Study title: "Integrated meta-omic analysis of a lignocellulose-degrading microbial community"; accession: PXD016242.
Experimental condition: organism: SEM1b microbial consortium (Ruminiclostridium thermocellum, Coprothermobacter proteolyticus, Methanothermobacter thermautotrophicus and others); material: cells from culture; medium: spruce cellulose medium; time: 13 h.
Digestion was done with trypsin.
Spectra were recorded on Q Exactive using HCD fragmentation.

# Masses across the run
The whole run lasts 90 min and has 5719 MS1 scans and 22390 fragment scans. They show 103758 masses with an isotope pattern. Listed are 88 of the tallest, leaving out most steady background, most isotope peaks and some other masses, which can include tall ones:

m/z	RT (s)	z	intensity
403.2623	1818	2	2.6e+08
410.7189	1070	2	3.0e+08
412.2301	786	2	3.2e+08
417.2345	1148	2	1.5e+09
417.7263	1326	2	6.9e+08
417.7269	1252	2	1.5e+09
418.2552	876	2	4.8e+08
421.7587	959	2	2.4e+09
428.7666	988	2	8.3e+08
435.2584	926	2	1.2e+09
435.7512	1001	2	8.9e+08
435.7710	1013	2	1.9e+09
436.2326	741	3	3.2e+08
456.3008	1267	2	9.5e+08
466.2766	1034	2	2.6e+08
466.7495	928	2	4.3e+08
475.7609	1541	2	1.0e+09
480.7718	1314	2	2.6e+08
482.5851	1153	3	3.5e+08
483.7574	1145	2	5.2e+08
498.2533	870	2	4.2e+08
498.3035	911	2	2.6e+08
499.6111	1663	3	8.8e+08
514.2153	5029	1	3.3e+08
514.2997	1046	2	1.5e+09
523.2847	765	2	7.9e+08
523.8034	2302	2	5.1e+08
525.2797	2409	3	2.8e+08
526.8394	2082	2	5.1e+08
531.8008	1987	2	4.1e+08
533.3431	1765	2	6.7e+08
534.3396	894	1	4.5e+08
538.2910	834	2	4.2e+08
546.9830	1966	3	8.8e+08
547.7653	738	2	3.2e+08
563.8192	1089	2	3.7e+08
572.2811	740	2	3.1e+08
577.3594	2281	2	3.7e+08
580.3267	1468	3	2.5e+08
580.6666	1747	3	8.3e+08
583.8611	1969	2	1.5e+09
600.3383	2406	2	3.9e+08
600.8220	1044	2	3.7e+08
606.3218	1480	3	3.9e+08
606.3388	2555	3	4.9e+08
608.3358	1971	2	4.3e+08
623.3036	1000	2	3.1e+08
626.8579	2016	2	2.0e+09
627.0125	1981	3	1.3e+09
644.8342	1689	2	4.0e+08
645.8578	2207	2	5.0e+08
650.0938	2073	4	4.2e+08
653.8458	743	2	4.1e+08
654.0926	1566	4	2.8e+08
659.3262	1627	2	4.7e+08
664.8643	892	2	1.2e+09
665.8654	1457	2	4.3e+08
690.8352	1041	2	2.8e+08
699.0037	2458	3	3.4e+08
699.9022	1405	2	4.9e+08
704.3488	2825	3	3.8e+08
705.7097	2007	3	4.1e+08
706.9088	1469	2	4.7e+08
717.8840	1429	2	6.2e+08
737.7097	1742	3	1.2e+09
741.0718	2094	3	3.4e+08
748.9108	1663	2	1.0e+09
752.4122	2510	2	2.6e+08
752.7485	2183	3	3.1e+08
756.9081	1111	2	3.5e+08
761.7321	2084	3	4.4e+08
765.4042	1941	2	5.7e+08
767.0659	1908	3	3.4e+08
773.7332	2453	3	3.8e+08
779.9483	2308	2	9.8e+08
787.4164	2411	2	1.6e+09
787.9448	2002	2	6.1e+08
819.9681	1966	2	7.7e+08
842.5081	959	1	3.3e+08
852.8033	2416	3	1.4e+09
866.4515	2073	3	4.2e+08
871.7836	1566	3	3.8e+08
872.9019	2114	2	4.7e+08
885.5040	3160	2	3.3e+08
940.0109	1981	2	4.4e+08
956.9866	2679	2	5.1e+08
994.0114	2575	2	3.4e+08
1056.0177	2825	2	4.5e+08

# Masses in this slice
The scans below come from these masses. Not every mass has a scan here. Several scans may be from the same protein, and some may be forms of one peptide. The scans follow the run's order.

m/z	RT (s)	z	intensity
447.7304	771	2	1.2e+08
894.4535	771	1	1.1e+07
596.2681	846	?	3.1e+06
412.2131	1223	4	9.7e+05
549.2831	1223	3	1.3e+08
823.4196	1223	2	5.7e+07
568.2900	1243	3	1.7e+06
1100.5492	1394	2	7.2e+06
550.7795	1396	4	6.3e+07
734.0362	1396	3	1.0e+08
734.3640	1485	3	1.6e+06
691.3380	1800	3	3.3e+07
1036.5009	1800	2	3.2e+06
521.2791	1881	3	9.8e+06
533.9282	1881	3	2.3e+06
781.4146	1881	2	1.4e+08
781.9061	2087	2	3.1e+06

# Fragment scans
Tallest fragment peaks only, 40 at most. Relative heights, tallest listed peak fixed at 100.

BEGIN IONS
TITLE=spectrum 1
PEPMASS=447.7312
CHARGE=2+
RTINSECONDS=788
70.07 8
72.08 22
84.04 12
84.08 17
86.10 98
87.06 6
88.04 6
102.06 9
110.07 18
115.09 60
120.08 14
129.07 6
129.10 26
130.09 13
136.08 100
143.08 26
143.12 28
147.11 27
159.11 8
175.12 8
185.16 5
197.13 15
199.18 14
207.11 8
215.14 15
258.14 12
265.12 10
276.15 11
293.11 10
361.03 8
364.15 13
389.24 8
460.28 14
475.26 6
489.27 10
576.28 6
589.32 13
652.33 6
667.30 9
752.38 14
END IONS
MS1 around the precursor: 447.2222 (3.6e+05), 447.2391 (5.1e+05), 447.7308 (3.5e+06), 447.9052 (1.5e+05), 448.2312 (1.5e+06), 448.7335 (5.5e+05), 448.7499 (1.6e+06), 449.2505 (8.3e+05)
Peaks accounted for:
147.11: y1 +K
276.15: y2 +E
389.24: y3 +L
460.28: y4 +A
589.32: y5 +E
752.38: y6 +Y
143.08: b2 +AA
129.10: y1-H2O
130.09: y1-NH3
258.14: y2-H2O
115.09: a2
265.12: YE-CO internal
293.11: YE internal
364.15: AYE internal
84.04: imm(E-H2O)
84.08: imm(K-NH3)
86.10: imm(L/I)
102.06: imm(E)
136.08: imm(Y)
Possible peptides:
- AAYEALEK [high, 99%]
Protein: Aminotransferase (COPRO5265_1194, B5Y9Q5, Coprothermobacter proteolyticus)

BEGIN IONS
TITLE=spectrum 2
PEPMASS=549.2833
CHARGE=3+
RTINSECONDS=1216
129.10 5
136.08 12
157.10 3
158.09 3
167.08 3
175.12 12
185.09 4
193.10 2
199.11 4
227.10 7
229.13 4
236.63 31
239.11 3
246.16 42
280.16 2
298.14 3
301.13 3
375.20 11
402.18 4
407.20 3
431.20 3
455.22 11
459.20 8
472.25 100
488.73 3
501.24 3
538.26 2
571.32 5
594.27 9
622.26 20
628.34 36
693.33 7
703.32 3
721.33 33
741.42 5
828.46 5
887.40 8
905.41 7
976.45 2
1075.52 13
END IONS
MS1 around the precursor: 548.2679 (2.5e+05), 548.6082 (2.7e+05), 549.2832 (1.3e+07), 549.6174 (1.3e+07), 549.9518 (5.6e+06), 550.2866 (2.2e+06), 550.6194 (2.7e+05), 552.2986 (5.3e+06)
Peaks accounted for:
175.12: y1 +R
246.16: y2 +A
375.20: y3 +E
472.25: y4 +P
236.63: y4++
571.32: y5 +V
628.34: y6 +G
741.42: y7 +L
828.46: y8 +S
459.20: b4
622.26: b5 +Y
721.33: b6 +V
905.41: b8 +PS
1075.52: b10 +LG
538.26: b10++
158.09: y1-NH3
229.13: y2-NH3
455.22: y4-NH3
703.32: b6-H2O
887.40: b8-H2O
193.10: a2
431.20: a4
594.27: a5
693.33: a6
129.10: GV-CO internal
157.10: GV internal
167.08: PS-H2O internal
185.09: PS internal
199.11: PE-CO internal
227.10: PE internal
239.11: TH internal
298.14: PEA internal
301.13: HY internal
402.18: YTH internal
501.24: THYV internal
136.08: imm(Y)
Possible peptides:
- GYTHYVPSLGVPEAR [high, 99%]
Protein: Aminotransferase (COPRO5265_1194, B5Y9Q5, Coprothermobacter proteolyticus)

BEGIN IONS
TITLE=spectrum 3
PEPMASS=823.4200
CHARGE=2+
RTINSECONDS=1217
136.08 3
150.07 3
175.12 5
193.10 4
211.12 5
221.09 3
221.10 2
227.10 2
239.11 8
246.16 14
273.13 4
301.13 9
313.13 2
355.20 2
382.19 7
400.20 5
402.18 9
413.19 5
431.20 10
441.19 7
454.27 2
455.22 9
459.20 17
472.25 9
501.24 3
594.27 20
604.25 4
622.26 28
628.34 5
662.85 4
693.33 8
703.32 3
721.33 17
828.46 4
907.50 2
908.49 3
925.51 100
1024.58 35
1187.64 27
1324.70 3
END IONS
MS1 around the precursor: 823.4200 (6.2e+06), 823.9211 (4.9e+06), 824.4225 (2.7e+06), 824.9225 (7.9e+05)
The same neutral mass as scan 2, at another charge and at about the same time. Recurring here: scan 2's b4, b5, b6, y1, y2, y4, y6 and y8.
Peaks accounted for:
175.12: y1 +R
246.16: y2 +A
472.25: y4 +PE
628.34: y6 +GV
828.46: y8 +SL
925.51: y9 +P
1024.58: y10 +V
1187.64: y11 +Y
1324.70: y12 +H
662.85: y12++
221.09: b2 +GY
459.20: b4 +TH
622.26: b5 +Y
721.33: b6 +V
455.22: y4-NH3
907.50: y9-H2O
908.49: y9-NH3
441.19: b4-H2O
604.25: b5-H2O
703.32: b6-H2O
193.10: a2
431.20: a4
594.27: a5
693.33: a6
211.12: TH-CO internal
221.10: TH-H2O internal
227.10: PE internal
239.11: TH internal
273.13: HY-CO internal
301.13: HY internal
355.20: PSLG internal
400.20: HYV internal
402.18: YTH internal
454.27: PSLGV internal
501.24: THYV internal
136.08: imm(Y)
Possible peptides:
- GYTHYVPSLGVPEAR [high, 99%]
Protein: Aminotransferase (COPRO5265_1194, B5Y9Q5, Coprothermobacter proteolyticus)

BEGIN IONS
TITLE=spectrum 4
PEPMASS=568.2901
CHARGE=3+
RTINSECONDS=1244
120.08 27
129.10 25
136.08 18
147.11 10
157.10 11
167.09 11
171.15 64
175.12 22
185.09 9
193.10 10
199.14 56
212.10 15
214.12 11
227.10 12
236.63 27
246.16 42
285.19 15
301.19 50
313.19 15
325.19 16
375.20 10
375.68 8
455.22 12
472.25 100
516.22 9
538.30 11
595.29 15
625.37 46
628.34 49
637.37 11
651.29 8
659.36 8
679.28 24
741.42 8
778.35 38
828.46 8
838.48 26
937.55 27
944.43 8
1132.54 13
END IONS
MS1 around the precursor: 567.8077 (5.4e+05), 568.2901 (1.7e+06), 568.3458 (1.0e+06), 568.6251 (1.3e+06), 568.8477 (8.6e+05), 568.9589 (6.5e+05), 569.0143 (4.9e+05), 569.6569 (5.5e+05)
Relative to scan 2, the neutral mass is about 57.02 Da heavier. The peaks in common include scan 2's y1, y2, y3, y4, y4++, y6, y7 and y8. Moved by the same mass: scan 2's b4 to 516.22, b5 to 679.28, b6 to 778.35, b10 to 1132.54.
Peaks accounted for:
175.12: y1 +R
246.16: y2 +A
375.20: y3 +E
472.25: y4 +P
236.63: y4++
628.34: y6 +GV
741.42: y7 +L
828.46: y8 +S
516.22: b4
679.28: b5 +Y
778.35: b6 +V
1132.54: b10
455.22: y4-NH3
944.43: b8-H2O
193.10: a2
651.29: a5
129.10: GV-CO internal
157.10: GV internal
185.09: PS internal
227.10: PE internal
136.08: imm(Y)
Possible peptides:
- GYTH(cam)YVPSLGVPEAR [medium, 70%]
Protein: Aminotransferase (COPRO5265_1194, B5Y9Q5, Coprothermobacter proteolyticus), if the peptide is right

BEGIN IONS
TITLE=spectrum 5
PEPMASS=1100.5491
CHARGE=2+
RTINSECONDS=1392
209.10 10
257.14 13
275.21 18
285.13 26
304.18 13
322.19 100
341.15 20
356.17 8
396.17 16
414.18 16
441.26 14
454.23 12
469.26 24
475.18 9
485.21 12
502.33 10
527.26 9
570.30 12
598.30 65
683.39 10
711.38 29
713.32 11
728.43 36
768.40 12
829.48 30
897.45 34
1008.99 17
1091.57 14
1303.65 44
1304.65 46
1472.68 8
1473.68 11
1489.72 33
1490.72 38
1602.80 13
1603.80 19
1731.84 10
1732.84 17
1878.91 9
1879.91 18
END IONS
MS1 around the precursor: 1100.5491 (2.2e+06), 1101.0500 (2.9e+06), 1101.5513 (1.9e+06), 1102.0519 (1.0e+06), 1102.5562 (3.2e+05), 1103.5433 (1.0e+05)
Peaks accounted for:
275.21: y2 +KK
502.33: y4 +NI
728.43: y6 +PE
829.48: y7 +T
1091.57: y9 +FD
1303.65: y11 +PD
1489.72: y13 +GE
1602.80: y14 +I
1731.84: y15 +E
1878.91: y16 +F
322.19: b3 +IAH
469.26: b4 +F
598.30: b5 +E
711.38: b6 +I
768.40: b7 +G
897.45: b8 +E
1472.68: b13
304.18: b3-H2O
441.26: a4
570.30: a5
683.39: a6
209.10: AH internal
257.14: HF-CO internal
285.13: HF internal
341.15: PEN internal
356.17: AHF internal
396.17: HFE-H2O internal
414.18: HFE internal
454.23: PENI internal
475.18: PDFD internal
485.21: AHFE internal
527.26: HFEI internal
1304.65: y11 isotope
1473.68: b13 isotope
1490.72: y13 isotope
1603.80: y14 isotope
1732.84: y15 isotope
1879.91: y16 isotope
Possible peptides:
- IAHFEIGEPDFDTPENIKK [high, 99%]
Protein: Aminotransferase (COPRO5265_1194, B5Y9Q5, Coprothermobacter proteolyticus)

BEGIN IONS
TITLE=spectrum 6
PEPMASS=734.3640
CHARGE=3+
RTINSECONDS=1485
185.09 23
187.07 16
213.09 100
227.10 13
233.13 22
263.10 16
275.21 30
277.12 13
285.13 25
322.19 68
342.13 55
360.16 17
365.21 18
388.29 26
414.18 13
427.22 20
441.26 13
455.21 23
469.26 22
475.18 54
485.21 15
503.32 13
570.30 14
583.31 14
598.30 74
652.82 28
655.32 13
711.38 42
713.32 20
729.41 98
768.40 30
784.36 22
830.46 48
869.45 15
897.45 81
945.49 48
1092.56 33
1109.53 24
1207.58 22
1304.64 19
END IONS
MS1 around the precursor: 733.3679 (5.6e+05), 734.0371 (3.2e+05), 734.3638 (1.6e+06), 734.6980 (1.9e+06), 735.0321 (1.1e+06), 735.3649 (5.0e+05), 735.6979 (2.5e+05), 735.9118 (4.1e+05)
Relative to scan 5, the neutral mass is about 0.99 Da heavier. Recurring here: scan 5's b3, b4, b5, b6, b7, b8 and y2. Shifted by that mass: scan 5's y4 to 503.32, y6 to 729.41, y7 to 830.46, y9 to 1092.56, y11 to 1304.64.
Peaks accounted for:
275.21: y2 +KK
388.29: y3 +I
503.32: y4 +N(deam)
729.41: y6 +PE
365.21: y6++
830.46: y7 +T
945.49: y8 +D
1092.56: y9 +F
1207.58: y10 +D
1304.64: y11 +P
652.82: y11++
322.19: b3 +IAH
469.26: b4 +F
598.30: b5 +E
711.38: b6 +I
768.40: b7 +G
897.45: b8 +E
1109.53: b10 +PD
441.26: a4
570.30: a5
869.45: a8
185.09: PD-CO internal
187.07: GE internal
213.09: PD internal
227.10: EP internal
263.10: DF internal
277.12: FE internal
285.13: HF internal
342.13: EPD internal
360.16: PDF internal
414.18: HFE internal
455.21: PEN(deam)I internal
475.18: PDFD internal
485.21: AHFE internal
583.31: PEN(deam)IK internal
Possible peptides:
- IAHFEIGEPDFDTPEN(deam)IKK [high, 98%]
Protein: Aminotransferase (COPRO5265_1194, B5Y9Q5, Coprothermobacter proteolyticus)

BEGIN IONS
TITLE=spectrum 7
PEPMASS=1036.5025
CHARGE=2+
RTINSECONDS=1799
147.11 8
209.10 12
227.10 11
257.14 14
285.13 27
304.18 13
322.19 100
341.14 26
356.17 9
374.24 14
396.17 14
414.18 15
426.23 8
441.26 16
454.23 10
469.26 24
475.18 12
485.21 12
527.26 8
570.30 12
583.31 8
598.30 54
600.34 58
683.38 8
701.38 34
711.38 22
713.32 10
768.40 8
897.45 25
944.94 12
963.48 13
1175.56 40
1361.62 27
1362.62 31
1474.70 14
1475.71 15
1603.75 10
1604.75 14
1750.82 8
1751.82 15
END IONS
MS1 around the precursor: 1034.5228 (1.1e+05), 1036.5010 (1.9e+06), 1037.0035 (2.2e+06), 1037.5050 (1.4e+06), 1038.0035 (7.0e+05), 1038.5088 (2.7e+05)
Relative to scan 5, this peptide measures about 128.09 Da lighter. Recurring here: scan 5's b3, b4, b5, b6, b7 and b8. Moved by the same mass: scan 5's y2 to 147.11 (y1 here), y4 to 374.24 (y3 here), y6 to 600.34 (y5 here), y7 to 701.38 (y6 here), y9 to 963.48 (y8 here).
Peaks accounted for:
147.11: y1 +K
374.24: y3 +NI
600.34: y5 +PE
701.38: y6 +T
963.48: y8 +FD
1175.56: y10 +PD
1361.62: y12 +GE
1474.70: y13 +I
1603.75: y14 +E
1750.82: y15 +F
322.19: b3 +IAH
469.26: b4 +F
598.30: b5 +E
711.38: b6 +I
768.40: b7 +G
897.45: b8 +E
583.31: y5-NH3
304.18: b3-H2O
441.26: a4
570.30: a5
683.38: a6
209.10: AH internal
227.10: EP internal
257.14: HF-CO internal
285.13: HF internal
341.14: PEN internal
356.17: AHF internal
396.17: HFE-H2O internal
414.18: HFE internal
454.23: PENI internal
475.18: PDFD internal
485.21: AHFE internal
527.26: HFEI internal
1362.62: y12 isotope
1475.71: y13 isotope
1604.75: y14 isotope
1751.82: y15 isotope
Possible peptides:
- IAHFEIGEPDFDTPENIK [high, 99%]
Protein: Aminotransferase (COPRO5265_1194, B5Y9Q5, Coprothermobacter proteolyticus)

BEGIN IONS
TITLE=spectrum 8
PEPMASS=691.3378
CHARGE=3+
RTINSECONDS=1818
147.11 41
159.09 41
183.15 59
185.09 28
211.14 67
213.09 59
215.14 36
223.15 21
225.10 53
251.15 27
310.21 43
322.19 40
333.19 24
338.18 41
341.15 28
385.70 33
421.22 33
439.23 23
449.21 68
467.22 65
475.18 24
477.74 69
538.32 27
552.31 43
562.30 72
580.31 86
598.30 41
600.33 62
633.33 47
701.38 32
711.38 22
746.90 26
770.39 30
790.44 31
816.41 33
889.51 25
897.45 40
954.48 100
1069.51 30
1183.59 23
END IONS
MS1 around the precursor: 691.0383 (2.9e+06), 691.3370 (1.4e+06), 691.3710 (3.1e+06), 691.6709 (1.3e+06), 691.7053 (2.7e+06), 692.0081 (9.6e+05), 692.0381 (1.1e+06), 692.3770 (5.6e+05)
The same neutral mass as scan 7, in a different charge state and at about the same time. The peaks in common include scan 7's b3, b5, b6, b8, y1, y5 and y6.
Peaks accounted for:
147.11: y1 +K
600.33: y5
701.38: y6 +T
816.41: y7 +D
322.19: b3 +IAH
598.30: b5 +FE
711.38: b6 +I
897.45: b8 +GE
Possible peptides:
- IAHFEIGEPDFDTPENIK [fairly high, 90%]
Protein: Aminotransferase (COPRO5265_1194, B5Y9Q5, Coprothermobacter proteolyticus)
Looks chimeric with: ELSHLPIVLDPSHAAGTWK, charge 3, m/z 691.04; its peaks: y2 333.19, b4 467.22, y5 562.30, b5 580.31, y6 633.33, y7 770.39, b7 790.44, b8 889.51, y9 954.48, y10 1069.51

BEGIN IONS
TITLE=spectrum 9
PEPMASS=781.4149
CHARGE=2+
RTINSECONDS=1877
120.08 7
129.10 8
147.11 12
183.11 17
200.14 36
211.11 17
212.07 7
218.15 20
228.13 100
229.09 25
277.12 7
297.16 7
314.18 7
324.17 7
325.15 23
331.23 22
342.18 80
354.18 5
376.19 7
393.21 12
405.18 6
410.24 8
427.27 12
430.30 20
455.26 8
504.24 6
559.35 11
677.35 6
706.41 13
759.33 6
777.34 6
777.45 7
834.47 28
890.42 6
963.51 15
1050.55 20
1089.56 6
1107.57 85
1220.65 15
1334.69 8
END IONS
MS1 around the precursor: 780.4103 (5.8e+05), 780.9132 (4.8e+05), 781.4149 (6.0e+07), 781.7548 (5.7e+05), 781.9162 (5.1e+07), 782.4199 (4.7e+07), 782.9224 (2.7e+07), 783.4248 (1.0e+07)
Peaks accounted for:
147.11: y1 +K
218.15: y2 +A
331.23: y3 +L
430.30: y4 +V
559.35: y5 +E
706.41: y6 +F
777.45: y7 +A
834.47: y8 +G
963.51: y9 +E
1050.55: y10 +S
1107.57: y11 +G
1220.65: y12 +L
1334.69: y13 +N
228.13: b2 +LN
342.18: b3 +N
455.26: b4 +L
129.10: y1-H2O
1089.56: y11-H2O
211.11: b2-NH3
324.17: b3-H2O
325.15: b3-NH3
200.14: a2
314.18: a3
427.27: a4
229.09: NN internal
277.12: FE internal
376.19: FEV internal
405.18: EGAF internal
120.08: imm(F)
Possible peptides:
- LNNLGSEGAFEVLAK [high, 99%]
Protein: Aminotransferase (COPRO5265_1194, B5Y9Q5, Coprothermobacter proteolyticus)

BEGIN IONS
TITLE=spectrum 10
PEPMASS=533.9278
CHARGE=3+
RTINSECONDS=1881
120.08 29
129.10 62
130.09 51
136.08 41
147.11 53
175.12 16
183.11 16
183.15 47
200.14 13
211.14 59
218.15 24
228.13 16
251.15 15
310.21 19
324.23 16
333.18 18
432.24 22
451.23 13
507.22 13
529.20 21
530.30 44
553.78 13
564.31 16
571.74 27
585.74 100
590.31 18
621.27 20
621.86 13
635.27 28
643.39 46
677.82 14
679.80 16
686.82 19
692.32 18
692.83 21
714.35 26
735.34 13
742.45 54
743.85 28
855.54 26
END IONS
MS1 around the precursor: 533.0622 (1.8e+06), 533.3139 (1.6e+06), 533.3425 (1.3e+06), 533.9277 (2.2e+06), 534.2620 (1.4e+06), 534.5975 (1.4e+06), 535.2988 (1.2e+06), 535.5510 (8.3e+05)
Peaks accounted for:
147.11: y1 +K
218.15: y2 +A
686.82: y13++
743.85: y14++ +N
228.13: b2 +LN
129.10: y1-H2O
130.09: y1-NH3
677.82: y13-H2O++
735.34: y14-NH3++
200.14: a2
120.08: imm(F)
Possible peptides:
- LNNLGSEGAFEVLAK plus a calcium ion in place of two protons (+37.947 Da), site not determined [low, 40%]
Protein: Aminotransferase (COPRO5265_1194, B5Y9Q5, Coprothermobacter proteolyticus), if the peptide is right

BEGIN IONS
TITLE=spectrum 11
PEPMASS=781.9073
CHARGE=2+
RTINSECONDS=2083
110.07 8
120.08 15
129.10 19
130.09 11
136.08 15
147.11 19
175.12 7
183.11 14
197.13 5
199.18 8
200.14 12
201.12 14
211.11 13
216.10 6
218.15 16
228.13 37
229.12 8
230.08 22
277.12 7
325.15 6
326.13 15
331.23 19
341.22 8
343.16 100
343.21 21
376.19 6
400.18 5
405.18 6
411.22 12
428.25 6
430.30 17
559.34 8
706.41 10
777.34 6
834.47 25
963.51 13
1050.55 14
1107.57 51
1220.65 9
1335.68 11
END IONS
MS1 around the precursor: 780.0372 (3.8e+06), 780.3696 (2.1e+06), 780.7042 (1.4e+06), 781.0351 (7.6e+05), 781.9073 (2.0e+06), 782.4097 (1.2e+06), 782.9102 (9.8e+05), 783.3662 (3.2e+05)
Compared with scan 9, this peptide measures about 0.98 Da heavier. The peaks in common include scan 9's y4, y5, y6, y8, y9, y10, y11 and y12. Moved by the same mass: scan 9's b3 to 343.16, y13 to 1335.68.
Peaks accounted for:
147.11: y1 +K
218.15: y2 +A
331.23: y3 +L
430.30: y4 +V
559.34: y5 +E
706.41: y6 +F
834.47: y8 +GA
963.51: y9 +E
1050.55: y10 +S
1107.57: y11 +G
1220.65: y12 +L
1335.68: y13 +N(deam)
228.13: b2 +LN
343.16: b3 +N(deam)
129.10: y1-H2O
130.09: y1-NH3
201.12: y2-NH3
211.11: b2-NH3
325.15: b3-H2O
326.13: b3-NH3
200.14: a2
229.12: N(deam)L internal
230.08: NN(deam) internal
277.12: FE internal
376.19: FEV internal
400.18: NN(deam)LG internal
405.18: EGAF internal
120.08: imm(F)
Possible peptides:
- LNN(deam)LGSEGAFEVLAK [high, 98%]
Protein: Aminotransferase (COPRO5265_1194, B5Y9Q5, Coprothermobacter proteolyticus)

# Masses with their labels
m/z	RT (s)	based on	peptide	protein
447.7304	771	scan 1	AAYEALEK	Aminotransferase (B5Y9Q5)
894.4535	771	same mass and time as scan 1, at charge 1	AAYEALEK	Aminotransferase (B5Y9Q5)
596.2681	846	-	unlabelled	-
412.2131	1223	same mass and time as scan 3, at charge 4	GYTHYVPSLGVPEAR	Aminotransferase (B5Y9Q5)
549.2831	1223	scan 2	GYTHYVPSLGVPEAR	Aminotransferase (B5Y9Q5)
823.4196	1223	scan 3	GYTHYVPSLGVPEAR	Aminotransferase (B5Y9Q5)
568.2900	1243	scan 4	GYTH(cam)YVPSLGVPEAR (uncertain)	Aminotransferase (B5Y9Q5), if the peptide is right
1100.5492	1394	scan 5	IAHFEIGEPDFDTPENIKK	Aminotransferase (B5Y9Q5)
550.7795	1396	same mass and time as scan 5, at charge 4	IAHFEIGEPDFDTPENIKK	Aminotransferase (B5Y9Q5)
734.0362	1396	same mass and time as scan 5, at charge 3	IAHFEIGEPDFDTPENIKK	Aminotransferase (B5Y9Q5)
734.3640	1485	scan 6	IAHFEIGEPDFDTPEN(deam)IKK	Aminotransferase (B5Y9Q5)
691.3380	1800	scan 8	IAHFEIGEPDFDTPENIK	Aminotransferase (B5Y9Q5)
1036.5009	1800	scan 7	IAHFEIGEPDFDTPENIK	Aminotransferase (B5Y9Q5)
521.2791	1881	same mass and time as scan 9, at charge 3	LNNLGSEGAFEVLAK	Aminotransferase (B5Y9Q5)
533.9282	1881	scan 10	LNNLGSEGAFEVLAK with a calcium ion in place of two protons (+37.947 Da); the site is not settled (only a guess)	Aminotransferase (B5Y9Q5), if the peptide is right
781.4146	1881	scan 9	LNNLGSEGAFEVLAK	Aminotransferase (B5Y9Q5)
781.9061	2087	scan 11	LNN(deam)LGSEGAFEVLAK	Aminotransferase (B5Y9Q5)

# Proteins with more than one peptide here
- Scans 1, 2, 3, 5, 6, 7, 8, 9 and 11: 5 peptides of Aminotransferase (COPRO5265_1194, B5Y9Q5, Coprothermobacter proteolyticus). These scans cover residues 8-22 and 33-74 of its 391 residues. Scans 4 and 10 may belong here too.